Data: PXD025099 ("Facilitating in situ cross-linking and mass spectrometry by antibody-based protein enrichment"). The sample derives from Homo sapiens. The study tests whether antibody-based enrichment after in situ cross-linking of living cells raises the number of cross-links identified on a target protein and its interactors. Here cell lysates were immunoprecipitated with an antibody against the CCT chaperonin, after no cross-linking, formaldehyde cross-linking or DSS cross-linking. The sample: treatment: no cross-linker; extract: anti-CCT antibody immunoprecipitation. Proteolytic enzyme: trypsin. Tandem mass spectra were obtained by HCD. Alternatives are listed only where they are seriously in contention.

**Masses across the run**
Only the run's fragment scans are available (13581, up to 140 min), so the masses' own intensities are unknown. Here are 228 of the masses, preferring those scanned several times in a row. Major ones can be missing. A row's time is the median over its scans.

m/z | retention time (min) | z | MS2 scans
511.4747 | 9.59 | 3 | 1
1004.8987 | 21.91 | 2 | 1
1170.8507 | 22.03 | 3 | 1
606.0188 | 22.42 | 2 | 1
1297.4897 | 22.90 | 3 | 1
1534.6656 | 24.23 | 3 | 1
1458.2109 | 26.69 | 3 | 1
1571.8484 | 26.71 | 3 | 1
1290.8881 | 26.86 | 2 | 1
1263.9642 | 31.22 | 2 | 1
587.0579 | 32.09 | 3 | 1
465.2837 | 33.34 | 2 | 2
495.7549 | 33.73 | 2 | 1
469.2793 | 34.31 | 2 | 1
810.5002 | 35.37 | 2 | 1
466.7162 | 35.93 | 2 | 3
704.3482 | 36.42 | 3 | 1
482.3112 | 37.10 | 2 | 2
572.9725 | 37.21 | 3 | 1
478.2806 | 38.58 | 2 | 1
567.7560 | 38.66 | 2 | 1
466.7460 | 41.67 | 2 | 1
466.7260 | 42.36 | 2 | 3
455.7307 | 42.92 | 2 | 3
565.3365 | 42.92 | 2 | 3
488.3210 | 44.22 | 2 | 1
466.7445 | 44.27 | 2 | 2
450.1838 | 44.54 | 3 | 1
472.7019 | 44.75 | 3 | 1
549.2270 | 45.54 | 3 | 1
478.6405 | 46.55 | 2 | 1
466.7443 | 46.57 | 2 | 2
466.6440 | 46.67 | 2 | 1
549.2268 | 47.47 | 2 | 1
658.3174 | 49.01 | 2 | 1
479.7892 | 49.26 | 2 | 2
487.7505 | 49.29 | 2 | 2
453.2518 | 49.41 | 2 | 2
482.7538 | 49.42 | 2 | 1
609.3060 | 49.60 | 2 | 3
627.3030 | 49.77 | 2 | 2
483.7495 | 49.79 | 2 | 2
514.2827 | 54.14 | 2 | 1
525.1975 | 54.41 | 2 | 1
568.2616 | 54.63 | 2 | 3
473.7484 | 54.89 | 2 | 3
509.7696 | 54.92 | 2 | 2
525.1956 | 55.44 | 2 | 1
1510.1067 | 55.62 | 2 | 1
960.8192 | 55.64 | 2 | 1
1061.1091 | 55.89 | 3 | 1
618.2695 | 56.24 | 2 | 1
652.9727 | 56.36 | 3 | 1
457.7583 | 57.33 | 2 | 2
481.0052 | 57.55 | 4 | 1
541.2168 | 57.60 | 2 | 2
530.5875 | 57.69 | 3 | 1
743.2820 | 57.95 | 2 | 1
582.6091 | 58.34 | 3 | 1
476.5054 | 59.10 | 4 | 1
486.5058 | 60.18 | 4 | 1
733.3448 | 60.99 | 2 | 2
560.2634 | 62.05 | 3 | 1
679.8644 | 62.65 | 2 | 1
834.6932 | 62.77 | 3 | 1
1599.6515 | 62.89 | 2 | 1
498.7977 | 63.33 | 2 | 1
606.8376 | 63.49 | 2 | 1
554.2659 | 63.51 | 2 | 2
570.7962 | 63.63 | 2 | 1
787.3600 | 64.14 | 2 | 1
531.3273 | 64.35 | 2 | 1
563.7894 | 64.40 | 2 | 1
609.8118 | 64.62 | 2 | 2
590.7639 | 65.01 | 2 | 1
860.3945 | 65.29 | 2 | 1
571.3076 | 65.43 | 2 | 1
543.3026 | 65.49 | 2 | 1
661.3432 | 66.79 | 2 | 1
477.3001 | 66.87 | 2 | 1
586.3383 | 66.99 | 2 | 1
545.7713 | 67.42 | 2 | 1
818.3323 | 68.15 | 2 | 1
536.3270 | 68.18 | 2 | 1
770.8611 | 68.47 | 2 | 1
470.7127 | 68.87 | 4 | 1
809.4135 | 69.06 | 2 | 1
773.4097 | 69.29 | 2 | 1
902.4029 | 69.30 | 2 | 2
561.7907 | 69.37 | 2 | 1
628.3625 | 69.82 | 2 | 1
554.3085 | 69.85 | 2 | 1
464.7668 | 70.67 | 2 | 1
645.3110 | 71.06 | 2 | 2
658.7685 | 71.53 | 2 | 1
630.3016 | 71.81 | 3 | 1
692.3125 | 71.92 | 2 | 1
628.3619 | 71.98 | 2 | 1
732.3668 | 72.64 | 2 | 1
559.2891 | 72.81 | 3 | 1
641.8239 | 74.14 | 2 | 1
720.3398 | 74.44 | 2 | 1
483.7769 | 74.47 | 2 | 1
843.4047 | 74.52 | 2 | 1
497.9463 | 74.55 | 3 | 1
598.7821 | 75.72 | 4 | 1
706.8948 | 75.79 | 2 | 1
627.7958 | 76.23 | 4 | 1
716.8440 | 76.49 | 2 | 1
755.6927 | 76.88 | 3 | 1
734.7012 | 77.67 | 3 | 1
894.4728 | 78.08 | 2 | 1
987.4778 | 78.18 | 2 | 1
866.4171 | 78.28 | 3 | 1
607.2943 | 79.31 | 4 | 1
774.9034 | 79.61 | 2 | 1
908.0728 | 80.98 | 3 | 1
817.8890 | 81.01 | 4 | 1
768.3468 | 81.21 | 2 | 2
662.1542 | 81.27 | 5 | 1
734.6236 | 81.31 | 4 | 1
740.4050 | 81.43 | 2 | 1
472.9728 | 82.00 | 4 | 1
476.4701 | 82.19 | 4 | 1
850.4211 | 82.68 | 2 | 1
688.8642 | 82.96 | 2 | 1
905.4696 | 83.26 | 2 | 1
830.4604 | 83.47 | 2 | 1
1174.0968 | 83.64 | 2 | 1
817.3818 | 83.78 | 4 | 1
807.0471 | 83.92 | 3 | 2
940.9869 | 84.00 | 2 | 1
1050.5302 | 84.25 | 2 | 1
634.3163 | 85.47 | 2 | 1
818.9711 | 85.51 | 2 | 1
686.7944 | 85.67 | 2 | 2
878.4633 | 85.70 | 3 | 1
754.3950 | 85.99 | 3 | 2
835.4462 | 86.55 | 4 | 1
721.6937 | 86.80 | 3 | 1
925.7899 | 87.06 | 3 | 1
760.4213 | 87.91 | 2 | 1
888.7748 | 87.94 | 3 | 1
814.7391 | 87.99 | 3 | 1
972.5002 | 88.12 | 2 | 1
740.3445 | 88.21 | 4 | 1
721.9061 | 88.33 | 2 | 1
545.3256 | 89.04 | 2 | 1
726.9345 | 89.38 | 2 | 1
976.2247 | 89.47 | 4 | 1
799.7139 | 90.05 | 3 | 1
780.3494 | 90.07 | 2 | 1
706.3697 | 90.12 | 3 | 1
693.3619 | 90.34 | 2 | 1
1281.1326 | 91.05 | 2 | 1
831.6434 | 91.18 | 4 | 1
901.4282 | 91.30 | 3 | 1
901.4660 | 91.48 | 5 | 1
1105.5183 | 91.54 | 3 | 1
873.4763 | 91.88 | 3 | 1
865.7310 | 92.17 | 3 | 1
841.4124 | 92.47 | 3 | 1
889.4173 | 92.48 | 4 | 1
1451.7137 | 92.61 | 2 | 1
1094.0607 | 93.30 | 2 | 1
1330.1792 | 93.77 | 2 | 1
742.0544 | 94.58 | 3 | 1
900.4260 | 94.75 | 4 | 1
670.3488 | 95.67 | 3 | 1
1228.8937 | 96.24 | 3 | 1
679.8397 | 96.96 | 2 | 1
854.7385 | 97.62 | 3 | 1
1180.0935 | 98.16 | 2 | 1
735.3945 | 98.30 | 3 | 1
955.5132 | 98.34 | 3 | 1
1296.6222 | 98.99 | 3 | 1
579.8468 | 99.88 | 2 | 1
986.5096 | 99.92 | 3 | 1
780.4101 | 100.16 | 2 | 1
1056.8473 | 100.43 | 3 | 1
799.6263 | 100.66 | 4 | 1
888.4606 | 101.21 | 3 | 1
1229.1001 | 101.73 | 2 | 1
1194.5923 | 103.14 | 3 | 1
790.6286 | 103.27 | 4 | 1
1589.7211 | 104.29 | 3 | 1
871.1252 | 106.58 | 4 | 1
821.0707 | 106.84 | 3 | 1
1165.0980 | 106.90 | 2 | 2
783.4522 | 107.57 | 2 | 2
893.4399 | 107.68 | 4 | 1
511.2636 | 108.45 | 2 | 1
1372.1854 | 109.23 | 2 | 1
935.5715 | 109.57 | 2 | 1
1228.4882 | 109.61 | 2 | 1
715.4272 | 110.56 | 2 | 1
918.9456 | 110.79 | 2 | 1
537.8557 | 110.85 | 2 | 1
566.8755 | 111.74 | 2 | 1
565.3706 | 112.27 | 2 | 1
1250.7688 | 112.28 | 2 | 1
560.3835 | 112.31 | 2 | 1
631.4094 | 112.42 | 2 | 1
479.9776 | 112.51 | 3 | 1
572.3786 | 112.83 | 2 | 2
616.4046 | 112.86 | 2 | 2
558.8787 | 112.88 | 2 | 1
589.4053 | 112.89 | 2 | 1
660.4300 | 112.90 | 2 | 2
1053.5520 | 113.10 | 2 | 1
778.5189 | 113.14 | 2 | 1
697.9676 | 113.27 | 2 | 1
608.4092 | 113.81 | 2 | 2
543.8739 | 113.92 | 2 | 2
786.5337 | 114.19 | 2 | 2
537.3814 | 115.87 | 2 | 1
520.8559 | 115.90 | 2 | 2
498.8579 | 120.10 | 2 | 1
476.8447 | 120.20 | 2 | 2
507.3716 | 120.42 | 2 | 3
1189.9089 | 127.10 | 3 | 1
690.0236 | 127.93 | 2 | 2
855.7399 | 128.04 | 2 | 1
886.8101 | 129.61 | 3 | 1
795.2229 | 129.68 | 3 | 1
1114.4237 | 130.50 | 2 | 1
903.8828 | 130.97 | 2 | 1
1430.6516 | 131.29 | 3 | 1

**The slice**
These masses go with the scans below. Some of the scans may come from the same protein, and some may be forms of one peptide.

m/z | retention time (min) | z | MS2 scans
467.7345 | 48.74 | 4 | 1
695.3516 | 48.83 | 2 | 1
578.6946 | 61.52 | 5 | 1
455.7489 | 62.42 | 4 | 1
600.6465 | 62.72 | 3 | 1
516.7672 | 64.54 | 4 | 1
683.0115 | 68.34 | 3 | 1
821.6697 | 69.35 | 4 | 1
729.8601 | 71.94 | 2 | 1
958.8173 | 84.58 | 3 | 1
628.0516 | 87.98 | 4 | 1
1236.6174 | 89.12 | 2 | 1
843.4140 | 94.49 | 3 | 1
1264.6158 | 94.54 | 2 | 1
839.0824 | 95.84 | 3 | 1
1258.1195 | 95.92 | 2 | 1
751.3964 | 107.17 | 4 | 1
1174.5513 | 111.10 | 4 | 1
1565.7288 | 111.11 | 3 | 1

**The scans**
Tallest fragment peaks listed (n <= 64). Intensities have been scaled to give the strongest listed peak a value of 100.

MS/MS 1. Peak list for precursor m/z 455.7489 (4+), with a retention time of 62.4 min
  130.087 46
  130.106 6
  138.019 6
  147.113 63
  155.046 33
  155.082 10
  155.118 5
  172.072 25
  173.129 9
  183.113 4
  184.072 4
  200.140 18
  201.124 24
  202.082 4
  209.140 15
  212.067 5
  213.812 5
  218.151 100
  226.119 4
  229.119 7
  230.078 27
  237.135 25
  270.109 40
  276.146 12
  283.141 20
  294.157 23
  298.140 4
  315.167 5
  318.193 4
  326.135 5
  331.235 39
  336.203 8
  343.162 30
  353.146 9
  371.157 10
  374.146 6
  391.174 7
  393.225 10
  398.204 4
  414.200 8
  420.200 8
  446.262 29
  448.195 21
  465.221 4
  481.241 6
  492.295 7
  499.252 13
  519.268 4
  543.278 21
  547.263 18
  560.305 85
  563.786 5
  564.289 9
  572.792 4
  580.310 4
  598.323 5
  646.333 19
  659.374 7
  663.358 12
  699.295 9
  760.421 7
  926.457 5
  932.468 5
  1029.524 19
Top hit: GNGVHVVKPGDTVNDIAK
Confidence in the match: 99%
Protein: Immunoglobulin G-binding protein A (spa, P38507, Staphylococcus aureus), a common contaminant
Fragment assignments: 130.087 y1-NH3 | 147.113 y1 | 155.046 b2-NH3 | 155.082 PG internal | 172.072 b2 | 200.140 y2-H2O | 201.124 y2-NH3 | 202.082 ND-CO internal | 209.140 VH-CO internal | 212.067 b3-NH3 | 218.151 y2 | 229.119 DI internal | 230.078 ND internal | 237.135 VH internal | 270.109 PGD internal | 294.157 GVH internal | 315.167 TVN internal | 331.235 y3 | 336.203 VHV internal | 343.162 NDI internal | 371.157 PGDT internal | 393.225 GVHV internal | 398.204 KPGD internal | 414.200 NDIA internal | 446.262 y4 | 448.195 b5-NH3 | 465.221 b5 | 543.278 y5-NH3 | 547.263 b6-NH3 | 560.305 y5 | 564.289 b6 | 572.792 b12-NH3²⁺ | 646.333 b7-NH3 | 659.374 y6 | 663.358 b7 | 760.421 y7 | 932.468 y9 | 1029.524 y10

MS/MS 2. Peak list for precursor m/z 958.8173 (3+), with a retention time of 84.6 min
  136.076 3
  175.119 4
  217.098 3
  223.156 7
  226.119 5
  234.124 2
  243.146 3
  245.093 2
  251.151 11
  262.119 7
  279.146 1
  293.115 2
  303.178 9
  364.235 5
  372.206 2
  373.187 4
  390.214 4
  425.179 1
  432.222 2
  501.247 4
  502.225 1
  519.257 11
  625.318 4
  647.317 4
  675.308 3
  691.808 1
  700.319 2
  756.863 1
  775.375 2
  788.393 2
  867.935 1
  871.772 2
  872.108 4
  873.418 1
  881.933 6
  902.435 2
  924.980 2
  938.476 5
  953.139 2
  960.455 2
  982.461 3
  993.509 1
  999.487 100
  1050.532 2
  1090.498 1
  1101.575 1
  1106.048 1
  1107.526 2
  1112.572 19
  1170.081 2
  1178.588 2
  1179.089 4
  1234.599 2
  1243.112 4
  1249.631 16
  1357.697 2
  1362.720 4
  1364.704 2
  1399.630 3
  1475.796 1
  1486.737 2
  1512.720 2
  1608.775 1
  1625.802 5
Top hit: FNKEQQNAFYEILHLPNLNEEQR
Confidence in the match: 99%
Protein: Immunoglobulin G-binding protein A (spa, P38507, Staphylococcus aureus), a common contaminant
Fragment assignments: 136.076 imm. Y | 175.119 y1 | 223.156 LH-CO internal | 234.124 a2 | 243.146 NK internal | 245.093 b2-NH3 | 251.151 LH internal | 262.119 b2 | 293.115 YE internal | 303.178 y2 | 364.235 ILH internal | 372.206 b3-H2O | 373.187 b3-NH3 | 390.214 b3 | 432.222 y3 | 501.247 b4-H2O | 519.257 b4 | 625.318 y10²⁺ | 647.317 b5 | 675.308 y5 | 691.808 b11-NH3²⁺ | 700.319 b11²⁺ | 756.863 b12²⁺ | 775.375 b6 | 788.393 y6 | 871.772 y21³⁺ | 872.108 y21³⁺+i | 873.418 b14-NH3²⁺ | 881.933 b14²⁺ | 902.435 y7 | 938.476 b15²⁺ | 953.139 p-NH3³⁺ | 960.455 b8 | 982.461 y8-NH3 | 993.509 y16²⁺ | 999.487 y8 | 1050.532 y17²⁺ | 1090.498 b9-NH3 | 1106.048 y18-NH3²⁺ | 1107.526 b9 | 1112.572 y9 | 1170.081 y19-NH3²⁺ | 1178.588 y19²⁺ | 1179.089 y19²⁺+i | 1234.599 y20-NH3²⁺ | 1243.112 y20²⁺ | 1249.631 y10 | 1362.720 y11 | 1399.630 b11 | 1475.796 y12 | 1512.720 b12 | 1608.775 b13-NH3 | 1625.802 b13

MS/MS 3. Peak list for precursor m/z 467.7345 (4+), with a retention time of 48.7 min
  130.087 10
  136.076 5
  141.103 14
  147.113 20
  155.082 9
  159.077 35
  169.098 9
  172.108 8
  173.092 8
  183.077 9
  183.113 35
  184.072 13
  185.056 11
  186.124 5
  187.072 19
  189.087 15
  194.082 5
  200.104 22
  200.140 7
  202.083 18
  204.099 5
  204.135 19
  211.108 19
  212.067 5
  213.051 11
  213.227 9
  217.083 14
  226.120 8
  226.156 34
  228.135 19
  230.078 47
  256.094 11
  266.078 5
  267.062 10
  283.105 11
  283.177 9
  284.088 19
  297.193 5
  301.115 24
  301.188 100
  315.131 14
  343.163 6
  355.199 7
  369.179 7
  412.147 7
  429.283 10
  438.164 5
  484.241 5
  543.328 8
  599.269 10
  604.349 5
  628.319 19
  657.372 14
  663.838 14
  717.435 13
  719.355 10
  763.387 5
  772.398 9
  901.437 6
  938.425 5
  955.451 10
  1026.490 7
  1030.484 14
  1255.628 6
Top hit: LNDAQAPKEEDNNKPGK
Confidence in the match: 99%
Protein: Immunoglobulin G-binding protein A (spa, P38507, Staphylococcus aureus), a common contaminant
Fragment assignments: 130.087 y1-NH3 | 147.113 y1 | 186.124 y2-H2O | 200.140 a2 | 204.135 y2 | 211.108 b2-NH3 | 228.135 b2 | 283.177 y3-H2O | 297.193 APK internal | 301.115 NDA internal | 301.188 y3 | 315.131 DAQ internal | 343.163 b3 | 355.199 PKE internal | 429.283 y4 | 484.241 PKEE internal | 543.328 y5 | 599.269 PKEED internal | 628.319 y11²⁺ | 657.372 y6 | 663.838 y12²⁺ | 719.355 y13-NH3²⁺ | 763.387 y14²⁺ | 772.398 y7 | 901.437 y8 | 1030.484 y9 | 1255.628 y11

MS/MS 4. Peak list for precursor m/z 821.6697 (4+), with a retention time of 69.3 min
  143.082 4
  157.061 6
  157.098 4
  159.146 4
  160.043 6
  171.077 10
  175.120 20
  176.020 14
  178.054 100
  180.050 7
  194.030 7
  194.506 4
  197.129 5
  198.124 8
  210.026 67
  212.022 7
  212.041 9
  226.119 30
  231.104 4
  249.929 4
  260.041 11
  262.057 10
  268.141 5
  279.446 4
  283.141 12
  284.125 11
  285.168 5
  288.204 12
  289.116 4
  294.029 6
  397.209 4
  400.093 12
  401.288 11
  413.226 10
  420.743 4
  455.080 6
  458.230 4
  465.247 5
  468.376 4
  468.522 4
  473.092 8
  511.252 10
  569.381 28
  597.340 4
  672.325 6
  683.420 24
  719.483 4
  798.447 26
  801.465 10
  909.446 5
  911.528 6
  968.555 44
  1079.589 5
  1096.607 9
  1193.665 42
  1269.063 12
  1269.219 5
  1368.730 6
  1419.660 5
Top hit: QRQPPGTQQSHSSPGEITSSPQGLDNPALLR
Confidence in the match: 90%
Protein: Protein DDI1 homolog 2 (DDI2, Q5TDH0)
Fragment assignments: 175.120 y1 | 268.141 b2-NH3 | 283.141 PQG internal | 284.125 PGE internal | 285.168 b2 | 288.204 y2 | 397.209 PGEI internal | 401.288 y3 | 413.226 b3 | 511.252 PQGLD internal | 569.381 y5 | 597.340 y11²⁺ | 683.420 y6 | 798.447 y7 | 911.528 y8 | 968.555 y9 | 1079.589 y10-NH3 | 1096.607 y10 | 1193.665 y11 | 1419.660 b13

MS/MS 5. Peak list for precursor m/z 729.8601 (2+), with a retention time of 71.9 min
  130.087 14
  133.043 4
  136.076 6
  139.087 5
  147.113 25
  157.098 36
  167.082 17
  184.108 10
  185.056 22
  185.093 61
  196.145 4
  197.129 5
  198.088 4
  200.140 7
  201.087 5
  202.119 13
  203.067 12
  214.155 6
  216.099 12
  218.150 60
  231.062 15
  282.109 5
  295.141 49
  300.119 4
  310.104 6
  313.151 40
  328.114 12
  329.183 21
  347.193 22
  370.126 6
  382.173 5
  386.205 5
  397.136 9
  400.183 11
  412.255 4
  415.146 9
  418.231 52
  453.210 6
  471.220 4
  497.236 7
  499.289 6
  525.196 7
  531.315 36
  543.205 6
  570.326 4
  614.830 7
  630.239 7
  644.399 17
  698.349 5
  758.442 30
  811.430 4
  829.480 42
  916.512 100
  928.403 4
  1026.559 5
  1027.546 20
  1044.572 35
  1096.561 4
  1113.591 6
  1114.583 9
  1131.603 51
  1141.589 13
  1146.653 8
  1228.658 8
Top hit: DDPSQSANLLAEAK
Confidence in the match: 99%
Protein: Immunoglobulin G-binding protein A (spa, P38507, Staphylococcus aureus), a common contaminant
Fragment assignments: 130.087 y1-NH3 | 147.113 y1 | 157.098 PS-CO internal | 167.082 PS-H2O internal | 185.093 PS internal | 198.088 SQ-H2O internal | 200.140 y2-H2O | 201.087 AE internal | 203.067 a2 | 216.099 SQ internal | 218.150 y2 | 231.062 b2 | 295.141 PSQ-H2O internal | 300.119 a3 | 310.104 b3-H2O | 313.151 PSQ internal | 328.114 b3 | 329.183 y3-H2O | 347.193 y3 | 386.205 SANL internal | 397.136 b4-H2O | 400.183 PSQS internal | 412.255 ANLL internal | 415.146 b4 | 418.231 y4 | 471.220 PSQSA internal | 525.196 b5-H2O | 531.315 y5 | 543.205 b5 | 614.830 y12²⁺ | 630.239 b6 | 644.399 y6 | 758.442 y7 | 829.480 y8 | 916.512 y9 | 928.403 b9 | 1026.559 y10-H2O | 1027.546 y10-NH3 | 1044.572 y10 | 1113.591 y11-H2O | 1114.583 y11-NH3 | 1131.603 y11 | 1228.658 y12

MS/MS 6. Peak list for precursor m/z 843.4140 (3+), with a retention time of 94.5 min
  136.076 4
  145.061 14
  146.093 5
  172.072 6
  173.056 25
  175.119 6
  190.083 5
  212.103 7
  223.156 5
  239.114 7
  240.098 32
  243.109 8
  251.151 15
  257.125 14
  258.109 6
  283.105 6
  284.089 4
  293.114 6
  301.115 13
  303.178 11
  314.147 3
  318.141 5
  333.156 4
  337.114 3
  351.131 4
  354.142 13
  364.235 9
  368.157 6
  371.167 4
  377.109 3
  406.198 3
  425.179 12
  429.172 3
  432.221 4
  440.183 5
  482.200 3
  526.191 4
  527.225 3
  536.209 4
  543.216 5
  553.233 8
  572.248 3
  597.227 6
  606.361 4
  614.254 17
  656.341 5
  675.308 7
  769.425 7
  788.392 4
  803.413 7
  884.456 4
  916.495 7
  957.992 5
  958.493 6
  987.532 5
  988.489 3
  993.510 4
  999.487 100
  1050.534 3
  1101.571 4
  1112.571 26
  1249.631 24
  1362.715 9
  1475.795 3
Against scan 2, the neutral mass is about 346.21 Da lighter. Shared peaks include scan 2's y6, y8, y9, y10, y11, y12, y16²⁺ and y17²⁺. Shifted by that mass: scan 2's b5 to 301.115 (b2 here), b6 to 429.172 (b3 here), b8 to 614.254 (b5 here).
Top hit: [+43.0058]-EQQNAFYEILHLPNLNEEQR
Confidence in the match: 90%
Protein: Immunoglobulin G-binding protein A (spa, P38507, Staphylococcus aureus), a common contaminant
Fragment assignments: 136.076 imm. Y | 145.061 a1 | 173.056 b1 | 175.119 y1 | 212.103 PN internal | 223.156 LH-CO internal | 240.098 EQ-H2O internal | 243.109 QN internal | 251.151 LH internal | 257.125 QQ internal | 258.109 EQ internal | 283.105 b2-H2O | 284.089 b2-NH3 | 293.114 YE internal | 301.115 b2 | 303.178 y2 | 314.147 QNA internal | 333.156 NAF internal | 364.235 ILH internal | 371.167 QQN internal | 406.198 YEI internal | 429.172 b3 | 432.221 y3 | 440.183 FYE internal | 526.191 b4-NH3 | 543.216 b4 | 597.227 b5-NH3 | 614.254 b5 | 675.308 y5 | 788.392 y6 | 884.456 y14²⁺ | 957.992 y15²⁺ | 958.493 y15²⁺+i | 993.510 y16²⁺ | 999.487 y8 | 1050.534 y17²⁺ | 1112.571 y9 | 1249.631 y10 | 1362.715 y11 | 1475.795 y12

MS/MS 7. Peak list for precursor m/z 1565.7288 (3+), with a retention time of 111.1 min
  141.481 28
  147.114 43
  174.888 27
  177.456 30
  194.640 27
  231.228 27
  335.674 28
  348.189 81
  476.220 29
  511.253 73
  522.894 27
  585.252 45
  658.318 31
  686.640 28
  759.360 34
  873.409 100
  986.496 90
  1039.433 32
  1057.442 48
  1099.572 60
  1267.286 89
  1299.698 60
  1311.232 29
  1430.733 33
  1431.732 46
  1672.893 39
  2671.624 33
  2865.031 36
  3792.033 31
Top hit: PEETQTQDQPM[+15.9949]EEEEVETFAFQAEIAQLMSLIINTFYSNK
Confidence in the match: 85%
Protein: Heat shock protein HSP 90-alpha (HSP90AA1, P07900) (or a close relative)
Fragment assignments: 147.114 y1 | 348.189 y3 | 511.253 y4 | 585.252 b5 | 658.318 y5 | 759.360 y6 | 873.409 y7 | 986.496 y8 | 1039.433 b9-H2O | 1057.442 b9 | 1099.572 y9 | 1299.698 y11 | 1430.733 y12 | 1431.732 y12+i

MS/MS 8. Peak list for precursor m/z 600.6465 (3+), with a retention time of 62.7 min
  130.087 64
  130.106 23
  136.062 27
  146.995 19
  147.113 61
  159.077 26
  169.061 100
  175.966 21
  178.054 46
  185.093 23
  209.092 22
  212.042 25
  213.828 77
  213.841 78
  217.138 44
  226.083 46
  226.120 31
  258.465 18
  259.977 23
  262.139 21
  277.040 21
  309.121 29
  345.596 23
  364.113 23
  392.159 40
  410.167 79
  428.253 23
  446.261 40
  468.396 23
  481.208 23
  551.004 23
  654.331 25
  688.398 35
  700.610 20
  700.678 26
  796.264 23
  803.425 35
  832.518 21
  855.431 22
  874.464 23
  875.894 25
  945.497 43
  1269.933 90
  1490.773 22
Top hit: AN[-17.0265]GTTADKIAADNKLADK
Confidence in the match: 75%
Protein: Immunoglobulin G-binding protein A (spa, P38507, Staphylococcus aureus), a common contaminant, if the peptide is right
Fragment assignments: 130.087 y1-NH3 | 147.113 y1 | 159.077 GT internal | 169.061 b2 | 226.083 b3 | 262.139 y2 | 309.121 b4-H2O | 410.167 b5-H2O | 428.253 y4-H2O | 446.261 y4 | 481.208 b6-H2O | 688.398 y6 | 803.425 y7 | 855.431 b9 | 874.464 y8 | 945.497 y9

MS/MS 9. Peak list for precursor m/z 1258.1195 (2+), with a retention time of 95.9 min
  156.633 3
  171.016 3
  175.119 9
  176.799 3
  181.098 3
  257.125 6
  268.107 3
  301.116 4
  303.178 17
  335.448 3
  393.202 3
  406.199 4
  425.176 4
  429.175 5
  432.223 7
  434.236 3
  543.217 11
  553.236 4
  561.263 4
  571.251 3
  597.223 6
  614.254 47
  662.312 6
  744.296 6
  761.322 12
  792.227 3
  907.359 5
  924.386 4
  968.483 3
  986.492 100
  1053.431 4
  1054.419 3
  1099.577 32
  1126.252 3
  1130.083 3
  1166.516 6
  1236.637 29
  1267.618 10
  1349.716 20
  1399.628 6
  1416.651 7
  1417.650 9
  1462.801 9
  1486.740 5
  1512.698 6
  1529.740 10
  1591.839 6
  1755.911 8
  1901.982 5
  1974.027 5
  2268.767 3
Top hit: [+43.0058]-EQQNAFYEILHLPNLTEEQR
Confidence in the match: 90%
Protein: Immunoglobulin G-binding protein A (spa, P38507, Staphylococcus aureus), a common contaminant
Fragment assignments: 175.119 y1 | 257.125 QQ internal | 301.116 b2 | 303.178 y2 | 406.199 YEI internal | 429.175 b3 | 432.223 y3 | 543.217 b4 | 561.263 y4 | 597.223 b5-NH3 | 614.254 b5 | 662.312 y5 | 744.296 b6-NH3 | 761.322 b6 | 907.359 b7-NH3 | 924.386 b7 | 968.483 y8-H2O | 986.492 y8 | 1053.431 b8 | 1099.577 y9 | 1166.516 b9 | 1236.637 y10 | 1349.716 y11 | 1399.628 b11-NH3 | 1416.651 b11 | 1417.650 b11+i | 1462.801 y12 | 1529.740 b12 | 1591.839 y13 | 1901.982 y15

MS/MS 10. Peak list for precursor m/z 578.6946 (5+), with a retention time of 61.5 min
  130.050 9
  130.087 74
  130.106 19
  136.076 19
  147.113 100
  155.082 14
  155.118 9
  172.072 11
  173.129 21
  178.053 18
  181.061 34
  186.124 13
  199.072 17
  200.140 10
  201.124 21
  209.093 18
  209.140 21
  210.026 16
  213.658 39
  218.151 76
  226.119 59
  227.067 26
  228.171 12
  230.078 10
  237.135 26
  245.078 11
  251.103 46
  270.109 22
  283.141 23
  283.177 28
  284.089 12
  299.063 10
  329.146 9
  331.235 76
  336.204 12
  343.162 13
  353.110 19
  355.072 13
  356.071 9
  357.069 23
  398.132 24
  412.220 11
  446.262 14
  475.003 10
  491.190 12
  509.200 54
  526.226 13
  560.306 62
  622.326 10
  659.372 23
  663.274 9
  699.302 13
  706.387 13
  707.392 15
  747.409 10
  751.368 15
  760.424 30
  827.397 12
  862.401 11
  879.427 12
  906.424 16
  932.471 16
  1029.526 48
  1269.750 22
Relative to scan 1, the neutral mass is about 1069.47 Da heavier. Recurring here: that scan's y2, y3, y4, y5, y6, y7, y9 and y10.
Top hit: EDGNKPGKEDGNGVHVVKPGDTVNDIAK
Confidence in the match: 90%
Protein: Immunoglobulin G-binding protein A (spa, P38507, Staphylococcus aureus), a common contaminant
Fragment assignments: 130.087 y1-NH3 | 147.113 y1 | 155.082 PG internal | 172.072 GN internal | 186.124 GK internal | 200.140 y2-H2O | 201.124 y2-NH3 | 209.140 VH-CO internal | 218.151 y2 | 227.067 b2-H2O | 228.171 VK internal | 230.078 ND internal | 237.135 VH internal | 245.078 b2 | 270.109 PGD internal | 283.177 KPG internal | 284.089 b3-H2O | 329.146 VND internal | 331.235 y3 | 336.204 VHV internal | 343.162 NDI internal | 398.132 b4-H2O | 412.220 PGKE internal | 446.262 y4 | 526.226 b5-H2O | 560.306 y5 | 659.372 y6 | 760.424 y7 | 932.471 y9 | 1029.526 y10

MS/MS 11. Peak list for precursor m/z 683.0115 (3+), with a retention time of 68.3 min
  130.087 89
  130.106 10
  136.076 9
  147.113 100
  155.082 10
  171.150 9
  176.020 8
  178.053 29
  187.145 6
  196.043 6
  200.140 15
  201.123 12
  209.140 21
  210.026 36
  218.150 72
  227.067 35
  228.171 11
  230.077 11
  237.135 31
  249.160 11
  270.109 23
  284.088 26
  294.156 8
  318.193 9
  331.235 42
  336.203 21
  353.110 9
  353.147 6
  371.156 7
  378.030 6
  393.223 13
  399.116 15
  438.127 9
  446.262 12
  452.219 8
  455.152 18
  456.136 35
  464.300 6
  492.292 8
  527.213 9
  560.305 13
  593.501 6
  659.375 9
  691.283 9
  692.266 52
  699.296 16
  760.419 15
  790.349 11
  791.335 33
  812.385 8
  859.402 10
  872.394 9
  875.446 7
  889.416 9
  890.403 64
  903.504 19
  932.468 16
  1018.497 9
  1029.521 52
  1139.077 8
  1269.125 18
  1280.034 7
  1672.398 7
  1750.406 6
Relative to scan 1, this peptide measures about 227.05 Da heavier. The peaks in common include that scan's y2, y3, y4, y5, y6, y7, y9 and y10. Shifted by that mass: scan 1's b2 to 399.116 (b4 here), b5 to 692.266 (b7 here), b6 to 791.335 (b8 here), b7 to 890.403 (b9 here).
Top hit: EDGN[-17.0265]GVHVVKPGDTVNDIAK
Confidence in the match: 65%
Protein: Immunoglobulin G-binding protein A (spa, P38507, Staphylococcus aureus), a common contaminant, if the peptide is right
Fragment assignments: 130.087 y1-NH3 | 147.113 y1 | 155.082 PG internal | 200.140 y2-H2O | 201.123 y2-NH3 | 209.140 VH-CO internal | 218.150 y2 | 227.067 b2-H2O | 228.171 VK internal | 230.077 ND internal | 237.135 VH internal | 270.109 PGD internal | 284.088 b3-H2O | 294.156 GVH internal | 331.235 y3 | 336.203 VHV internal | 371.156 PGDT internal | 393.223 GVHV internal | 399.116 b4 | 438.127 b5-H2O | 446.262 y4 | 456.136 b5 | 464.300 HVVK internal | 560.305 y5 | 659.375 y6 | 692.266 b7 | 760.419 y7 | 791.335 b8 | 872.394 b9-H2O | 875.446 y8 | 890.403 b9 | 932.468 y9 | 1018.497 b10 | 1029.521 y10

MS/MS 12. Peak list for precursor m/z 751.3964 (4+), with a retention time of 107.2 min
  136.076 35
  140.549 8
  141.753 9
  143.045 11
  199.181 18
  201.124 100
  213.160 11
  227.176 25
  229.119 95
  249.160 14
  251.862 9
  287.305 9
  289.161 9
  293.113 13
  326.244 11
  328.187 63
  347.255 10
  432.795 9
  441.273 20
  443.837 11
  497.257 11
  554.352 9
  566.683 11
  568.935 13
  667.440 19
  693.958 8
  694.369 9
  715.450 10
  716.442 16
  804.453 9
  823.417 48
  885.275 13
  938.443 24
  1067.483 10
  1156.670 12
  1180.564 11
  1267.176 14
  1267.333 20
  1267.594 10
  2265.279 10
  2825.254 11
Top hit: DLVILLYETALLSSGFSLEDPQTHANR
Confidence in the match: 90%
Protein: Heat shock protein HSP 90-alpha (HSP90AA1, P07900)
Fragment assignments: 136.076 imm. Y | 199.181 IL-CO internal | 201.124 a2 | 213.160 LV internal | 227.176 IL internal | 229.119 b2 | 289.161 y2 | 293.113 YE internal | 326.244 LVI internal | 328.187 b3 | 441.273 b4 | 497.257 y4 | 554.352 b5 | 667.440 b6 | 823.417 y7 | 938.443 y8 | 1067.483 y9 | 1180.564 y10 | 1267.594 y11

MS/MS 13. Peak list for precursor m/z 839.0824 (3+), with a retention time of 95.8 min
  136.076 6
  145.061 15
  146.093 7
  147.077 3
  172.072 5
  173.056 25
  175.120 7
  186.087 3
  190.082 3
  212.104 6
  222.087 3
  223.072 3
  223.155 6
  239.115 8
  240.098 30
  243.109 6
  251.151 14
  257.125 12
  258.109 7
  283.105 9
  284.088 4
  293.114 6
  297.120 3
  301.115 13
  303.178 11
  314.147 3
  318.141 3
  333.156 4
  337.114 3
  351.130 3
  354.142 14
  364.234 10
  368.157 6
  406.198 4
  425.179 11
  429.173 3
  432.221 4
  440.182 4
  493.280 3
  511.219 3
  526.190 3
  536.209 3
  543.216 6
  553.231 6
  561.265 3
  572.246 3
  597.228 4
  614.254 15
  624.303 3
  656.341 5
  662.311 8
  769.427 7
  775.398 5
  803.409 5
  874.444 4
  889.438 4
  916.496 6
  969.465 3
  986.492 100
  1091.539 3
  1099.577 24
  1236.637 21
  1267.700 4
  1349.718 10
Same neutral mass as scan 9, at another charge and at about the same time. Recurring here: scan 9's y2, y3, y4, y5, y8, y9, y10 and y11.
Top hit: [+43.0058]-EQQNAFYEILHLPNLTEEQR
Confidence in the match: 90%
Protein: Immunoglobulin G-binding protein A (spa, P38507, Staphylococcus aureus), a common contaminant
Fragment assignments: 136.076 imm. Y | 145.061 a1 | 173.056 b1 | 175.120 y1 | 186.087 NA internal | 212.104 PN internal | 223.155 LH-CO internal | 240.098 EQ-H2O internal | 243.109 QN internal | 251.151 LH internal | 257.125 QQ internal | 258.109 EQ internal | 283.105 b2-H2O | 284.088 b2-NH3 | 293.114 YE internal | 301.115 b2 | 303.178 y2 | 314.147 QNA internal | 333.156 NAF internal | 364.234 ILH internal | 406.198 YEI internal | 429.173 b3 | 432.221 y3 | 440.182 FYE internal | 493.280 EILH internal | 511.219 AFYE internal | 526.190 b4-NH3 | 543.216 b4 | 561.265 y4 | 597.228 b5-NH3 | 614.254 b5 | 662.311 y5 | 775.398 y6 | 889.438 y7 | 969.465 y8-NH3 | 986.492 y8 | 1099.577 y9 | 1236.637 y10 | 1349.718 y11

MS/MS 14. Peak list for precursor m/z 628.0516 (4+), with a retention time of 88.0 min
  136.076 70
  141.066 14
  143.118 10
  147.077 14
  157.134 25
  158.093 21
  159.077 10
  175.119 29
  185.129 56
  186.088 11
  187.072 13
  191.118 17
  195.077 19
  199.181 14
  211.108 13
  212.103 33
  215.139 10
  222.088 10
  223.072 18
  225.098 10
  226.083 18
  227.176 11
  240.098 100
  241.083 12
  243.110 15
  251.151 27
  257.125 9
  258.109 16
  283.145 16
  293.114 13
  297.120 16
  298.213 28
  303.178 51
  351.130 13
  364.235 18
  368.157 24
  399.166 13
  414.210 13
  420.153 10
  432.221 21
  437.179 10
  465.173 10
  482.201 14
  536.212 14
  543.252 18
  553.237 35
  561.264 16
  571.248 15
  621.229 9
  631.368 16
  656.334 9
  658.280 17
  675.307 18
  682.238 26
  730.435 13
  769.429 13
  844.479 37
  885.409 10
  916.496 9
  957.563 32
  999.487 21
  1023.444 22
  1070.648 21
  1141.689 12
Top hit: EQQNAFYEILHLPNLNEEQR, carrying an aluminium ion in place of three protons (+23.958 Da) at an undetermined site
Confidence in the match: 40%
Protein: Immunoglobulin G-binding protein A (spa, P38507, Staphylococcus aureus), a common contaminant, if the peptide is right
Fragment assignments: 136.076 imm. Y | 158.093 y1-NH3 | 175.119 y1 | 240.098 b2-H2O | 241.083 b2-NH3 | 258.109 b2 | 293.114 y4²⁺ | 303.178 y2 | 364.235 ILH internal | 368.157 b3-H2O | 414.210 y3-H2O | 432.221 y3 | 482.201 b4-H2O | 543.252 a5 | 553.237 b5-H2O | 571.248 b5 | 682.238 y5-NH3 | 1023.444 y8

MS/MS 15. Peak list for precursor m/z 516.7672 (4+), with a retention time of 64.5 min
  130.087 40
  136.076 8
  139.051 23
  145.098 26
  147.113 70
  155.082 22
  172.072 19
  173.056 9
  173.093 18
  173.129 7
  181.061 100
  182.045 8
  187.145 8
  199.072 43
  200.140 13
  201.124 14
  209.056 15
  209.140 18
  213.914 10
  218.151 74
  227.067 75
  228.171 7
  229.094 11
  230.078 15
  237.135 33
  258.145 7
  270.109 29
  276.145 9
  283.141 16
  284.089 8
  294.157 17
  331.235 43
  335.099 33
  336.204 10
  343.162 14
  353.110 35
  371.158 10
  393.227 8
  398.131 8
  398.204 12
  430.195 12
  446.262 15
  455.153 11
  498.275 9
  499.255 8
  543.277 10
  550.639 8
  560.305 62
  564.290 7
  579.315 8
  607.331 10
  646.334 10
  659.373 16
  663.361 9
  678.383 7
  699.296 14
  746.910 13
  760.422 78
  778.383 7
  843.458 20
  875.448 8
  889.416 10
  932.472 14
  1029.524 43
Against scan 1, the neutral mass is about 244.07 Da heavier. Shared peaks include scan 1's y2, y3, y4, y5, y6, y7, y9 and y10.
Top hit: EDGNGVHVVKPGDTVNDIAK
Confidence in the match: 99%
Protein: Immunoglobulin G-binding protein A (spa, P38507, Staphylococcus aureus), a common contaminant
Fragment assignments: 130.087 y1-NH3 | 147.113 y1 | 155.082 PG internal | 172.072 GN internal | 173.056 DG internal | 200.140 y2-H2O | 201.124 y2-NH3 | 209.140 VH-CO internal | 218.151 y2 | 227.067 b2-H2O | 228.171 VK internal | 229.094 GNG internal | 230.078 ND internal | 237.135 VH internal | 270.109 PGD internal | 284.089 b3-H2O | 294.157 GVH internal | 331.235 y3 | 336.204 VHV internal | 343.162 NDI internal | 371.158 PGDT internal | 393.227 GVHV internal | 398.131 b4-H2O | 398.204 KPGD internal | 430.195 DTVN internal | 446.262 y4 | 455.153 b5-H2O | 498.275 y14³⁺ | 543.277 y5-NH3 | 560.305 y5 | 579.315 y11²⁺ | 607.331 y18³⁺ | 659.373 y6 | 678.383 y13²⁺ | 746.910 y14²⁺ | 760.422 y7 | 875.448 y8 | 889.416 b9-H2O | 932.472 y9 | 1029.524 y10

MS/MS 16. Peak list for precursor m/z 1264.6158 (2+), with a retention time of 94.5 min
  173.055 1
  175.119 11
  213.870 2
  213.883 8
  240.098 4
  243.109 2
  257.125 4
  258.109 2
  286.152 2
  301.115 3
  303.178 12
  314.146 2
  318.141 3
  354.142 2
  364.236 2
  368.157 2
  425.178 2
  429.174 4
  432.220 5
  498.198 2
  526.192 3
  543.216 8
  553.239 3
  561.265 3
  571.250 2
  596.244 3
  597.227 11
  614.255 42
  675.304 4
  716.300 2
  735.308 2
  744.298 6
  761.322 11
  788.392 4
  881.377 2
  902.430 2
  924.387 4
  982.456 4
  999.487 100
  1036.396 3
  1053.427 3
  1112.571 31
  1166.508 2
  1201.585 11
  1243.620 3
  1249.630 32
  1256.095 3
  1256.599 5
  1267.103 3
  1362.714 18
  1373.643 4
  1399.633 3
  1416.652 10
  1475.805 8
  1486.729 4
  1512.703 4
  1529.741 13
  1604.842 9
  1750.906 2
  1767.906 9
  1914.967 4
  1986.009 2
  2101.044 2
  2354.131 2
Same neutral mass as scan 6, at another charge and at about the same time. Recurring here: that scan's y3, y5, y6, y8, y9, y10, y11 and y12.
Top hit: [+43.0058]-EQQNAFYEILHLPNLNEEQR
Confidence in the match: 90%
Protein: Immunoglobulin G-binding protein A (spa, P38507, Staphylococcus aureus), a common contaminant
Fragment assignments: 173.055 b1 | 175.119 y1 | 240.098 EQ-H2O internal | 243.109 QN internal | 257.125 QQ internal | 258.109 EQ internal | 286.152 y2-NH3 | 301.115 b2 | 303.178 y2 | 314.146 QNA internal | 364.236 ILH internal | 429.174 b3 | 432.220 y3 | 526.192 b4-NH3 | 543.216 b4 | 561.265 y4 | 596.244 b5-H2O | 597.227 b5-NH3 | 614.255 b5 | 675.304 y5 | 744.298 b6-NH3 | 761.322 b6 | 788.392 y6 | 902.430 y7 | 924.387 b7 | 982.456 y8-NH3 | 999.487 y8 | 1036.396 b8-NH3 | 1053.427 b8 | 1112.571 y9 | 1166.508 b9 | 1249.630 y10 | 1256.095 p-NH3²⁺ | 1256.599 p-NH3²⁺+i | 1362.714 y11 | 1399.633 b11-NH3 | 1416.652 b11 | 1475.805 y12 | 1512.703 b12-NH3 | 1529.741 b12 | 1604.842 y13 | 1767.906 y14 | 1914.967 y15 | 1986.009 y16

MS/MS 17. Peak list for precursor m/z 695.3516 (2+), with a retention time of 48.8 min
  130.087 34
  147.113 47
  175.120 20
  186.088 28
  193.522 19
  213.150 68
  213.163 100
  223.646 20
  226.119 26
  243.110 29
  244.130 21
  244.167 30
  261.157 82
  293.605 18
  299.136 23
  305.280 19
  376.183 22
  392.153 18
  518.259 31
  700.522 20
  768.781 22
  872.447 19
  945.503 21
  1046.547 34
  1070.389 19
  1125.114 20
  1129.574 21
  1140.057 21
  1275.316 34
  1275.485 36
Top hit: ANGTTADKIAADNK
Confidence in the match: 90%
Protein: Immunoglobulin G-binding protein A (spa, P38507, Staphylococcus aureus), a common contaminant
Fragment assignments: 130.087 y1-NH3 | 147.113 y1 | 186.088 b2 | 243.110 b3 | 244.130 y2-NH3 | 261.157 y2 | 376.183 y3 | 518.259 y5 | 872.447 b9 | 945.503 y9 | 1046.547 y10

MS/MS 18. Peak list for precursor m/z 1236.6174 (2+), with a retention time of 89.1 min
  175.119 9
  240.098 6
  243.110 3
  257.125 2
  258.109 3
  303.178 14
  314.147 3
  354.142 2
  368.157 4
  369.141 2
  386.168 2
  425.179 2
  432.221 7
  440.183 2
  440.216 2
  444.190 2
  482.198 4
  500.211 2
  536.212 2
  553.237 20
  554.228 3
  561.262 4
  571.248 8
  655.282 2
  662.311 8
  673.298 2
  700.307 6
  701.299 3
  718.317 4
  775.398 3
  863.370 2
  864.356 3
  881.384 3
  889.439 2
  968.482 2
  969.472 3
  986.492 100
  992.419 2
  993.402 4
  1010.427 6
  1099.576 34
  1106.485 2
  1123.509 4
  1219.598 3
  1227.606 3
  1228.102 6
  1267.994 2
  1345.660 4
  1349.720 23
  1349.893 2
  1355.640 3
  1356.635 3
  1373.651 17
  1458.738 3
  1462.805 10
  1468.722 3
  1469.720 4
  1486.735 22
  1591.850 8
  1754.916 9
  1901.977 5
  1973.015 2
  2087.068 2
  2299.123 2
Relative to scan 9, this peptide measures about 43.00 Da lighter. Recurring here: that scan's y4, y5, y8, y9, y11, y12, y13 and y15. Shifted by that mass: that scan's b2 to 258.109, b3 to 386.168, b4 to 500.211, b5 to 571.248, b6 to 718.317.
Top hit: EQQNAFYEILHLPNLTEEQR
Confidence in the match: 98%
Protein: Immunoglobulin G-binding protein A (spa, P38507, Staphylococcus aureus), a common contaminant
Fragment assignments: 175.119 y1 | 240.098 b2-H2O | 243.110 QN internal | 257.125 QQ internal | 258.109 b2 | 303.178 y2 | 314.147 QNA internal | 368.157 b3-H2O | 369.141 b3-NH3 | 386.168 b3 | 432.221 y3 | 440.183 FYE internal | 482.198 b4-H2O | 500.211 b4 | 553.237 b5-H2O | 561.262 y4 | 571.248 b5 | 662.311 y5 | 700.307 b6-H2O | 718.317 b6 | 775.398 y6 | 863.370 b7-H2O | 864.356 b7-NH3 | 881.384 b7 | 889.439 y7 | 968.482 y8-H2O | 969.472 y8-NH3 | 986.492 y8 | 992.419 b8-H2O | 993.402 b8-NH3 | 1010.427 b8 | 1099.576 y9 | 1106.485 b9-NH3 | 1123.509 b9 | 1219.598 y10-NH3 | 1227.606 p-H2O²⁺ | 1228.102 p-NH3²⁺ | 1345.660 a11 | 1349.720 y11 | 1355.640 b11-H2O | 1356.635 b11-NH3 | 1373.651 b11 | 1458.738 a12 | 1462.805 y12 | 1468.722 b12-H2O | 1469.720 b12-NH3 | 1486.735 b12 | 1591.850 y13 | 1754.916 y14 | 1901.977 y15 | 1973.015 y16 | 2087.068 y17

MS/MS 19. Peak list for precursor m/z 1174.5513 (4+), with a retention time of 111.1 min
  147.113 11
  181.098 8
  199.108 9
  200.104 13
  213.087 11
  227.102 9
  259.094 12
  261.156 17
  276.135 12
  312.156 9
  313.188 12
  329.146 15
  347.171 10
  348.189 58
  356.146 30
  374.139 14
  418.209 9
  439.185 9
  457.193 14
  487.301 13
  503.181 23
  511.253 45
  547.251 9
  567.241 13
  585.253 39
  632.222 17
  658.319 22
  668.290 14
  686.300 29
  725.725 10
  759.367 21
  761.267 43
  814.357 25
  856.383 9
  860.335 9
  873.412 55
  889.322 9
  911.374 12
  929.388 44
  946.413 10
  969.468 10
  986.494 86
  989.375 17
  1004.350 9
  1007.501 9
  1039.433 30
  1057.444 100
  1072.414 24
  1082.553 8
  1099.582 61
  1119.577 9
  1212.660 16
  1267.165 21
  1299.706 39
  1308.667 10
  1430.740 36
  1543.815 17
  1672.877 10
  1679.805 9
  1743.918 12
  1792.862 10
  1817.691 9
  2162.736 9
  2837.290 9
Same neutral mass as scan 7, in a different charge state and at about the same time. The peaks in common include scan 7's y4, y5, y6, y7, y8, y9, y11 and y12.
Top hit: PEETQTQDQPM[+15.9949]EEEEVETFAFQAEIAQLMSLIINTFYSNK
Confidence in the match: 99%
Protein: Heat shock protein HSP 90-alpha (HSP90AA1, P07900) (or a close relative)
Fragment assignments: 147.113 y1 | 199.108 a2 | 200.104 QA internal | 227.102 b2 | 259.094 EE internal | 261.156 y2 | 276.135 FQ internal | 313.188 IAQ internal | 329.146 QAE internal | 347.171 AFQ internal | 348.189 y3 | 356.146 b3 | 374.139 PM[+15.9949]E internal | 418.209 AFQA internal | 439.185 b4-H2O | 457.193 b4 | 503.181 PM[+15.9949]EE internal | 511.253 y4 | 567.241 b5-H2O | 585.253 b5 | 632.222 PM[+15.9949]EEE internal | 658.319 y5 | 668.290 b6-H2O | 686.300 b6 | 759.367 y6 | 761.267 PM[+15.9949]EEEE internal | 814.357 b7 | 856.383 y7-NH3 | 873.412 y7 | 911.374 b8-H2O | 929.388 b8 | 969.468 y8-NH3 | 986.494 y8 | 1039.433 b9-H2O | 1057.444 b9 | 1082.553 y9-NH3 | 1099.582 y9 | 1212.660 y10 | 1299.706 y11 | 1430.740 y12 | 1543.815 y13 | 1817.691 b15

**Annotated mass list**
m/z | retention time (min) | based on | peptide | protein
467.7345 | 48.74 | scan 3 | LNDAQAPKEEDNNKPGK | spa of Staphylococcus aureus, a contaminant
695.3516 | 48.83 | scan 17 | ANGTTADKIAADNK | spa of Staphylococcus aureus, a contaminant
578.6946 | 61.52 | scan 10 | EDGNKPGKEDGNGVHVVKPGDTVNDIAK | spa of Staphylococcus aureus, a contaminant
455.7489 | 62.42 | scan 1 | GNGVHVVKPGDTVNDIAK | spa of Staphylococcus aureus, a contaminant
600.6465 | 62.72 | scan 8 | AN[-17.0265]GTTADKIAADNKLADK (uncertain) | spa of Staphylococcus aureus, a contaminant, if the peptide is right
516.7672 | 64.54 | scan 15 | EDGNGVHVVKPGDTVNDIAK | spa of Staphylococcus aureus, a contaminant
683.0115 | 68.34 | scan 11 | EDGN[-17.0265]GVHVVKPGDTVNDIAK (uncertain) | spa of Staphylococcus aureus, a contaminant, if the peptide is right
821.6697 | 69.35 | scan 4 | QRQPPGTQQSHSSPGEITSSPQGLDNPALLR | DDI2
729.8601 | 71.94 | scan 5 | DDPSQSANLLAEAK | spa of Staphylococcus aureus, a contaminant
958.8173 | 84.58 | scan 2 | FNKEQQNAFYEILHLPNLNEEQR | spa of Staphylococcus aureus, a contaminant
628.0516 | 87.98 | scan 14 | EQQNAFYEILHLPNLNEEQR + an aluminium ion in place of three protons (+23.958 Da) (site open) (only a guess) | spa of Staphylococcus aureus, a contaminant, if the peptide is right
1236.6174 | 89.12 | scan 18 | EQQNAFYEILHLPNLTEEQR | spa of Staphylococcus aureus, a contaminant
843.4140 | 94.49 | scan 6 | [+43.0058]-EQQNAFYEILHLPNLNEEQR | spa of Staphylococcus aureus, a contaminant
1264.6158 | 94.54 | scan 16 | [+43.0058]-EQQNAFYEILHLPNLNEEQR | spa of Staphylococcus aureus, a contaminant
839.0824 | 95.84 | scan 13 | [+43.0058]-EQQNAFYEILHLPNLTEEQR | spa of Staphylococcus aureus, a contaminant
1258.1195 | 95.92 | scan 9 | [+43.0058]-EQQNAFYEILHLPNLTEEQR | spa of Staphylococcus aureus, a contaminant
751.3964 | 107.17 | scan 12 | DLVILLYETALLSSGFSLEDPQTHANR | HSP90AA1
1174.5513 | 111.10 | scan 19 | PEETQTQDQPM[+15.9949]EEEEVETFAFQAEIAQLMSLIINTFYSNK | HSP90AA1 (or a close relative)
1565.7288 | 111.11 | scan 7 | PEETQTQDQPM[+15.9949]EEEEVETFAFQAEIAQLMSLIINTFYSNK | HSP90AA1 (or a close relative)

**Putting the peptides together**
- Scans 1, 2, 3, 5, 6, 9, 10, 13, 15, 16, 17 and 18: 9 peptides of Immunoglobulin G-binding protein A (spa, P38507, Staphylococcus aureus), a common contaminant. These scans cover residues 189-202, 216-238, 277-296, 320-336 and 401-442 of its 508 residues. Scans 8, 11 and 14 may belong here too.
- Scans 7, 12 and 19: 2 peptides of Heat shock protein HSP 90-alpha (HSP90AA1, P07900). These scans cover residues 2-41 and 661-687 of its 732 residues. 1 of the peptides could also come from a close relative.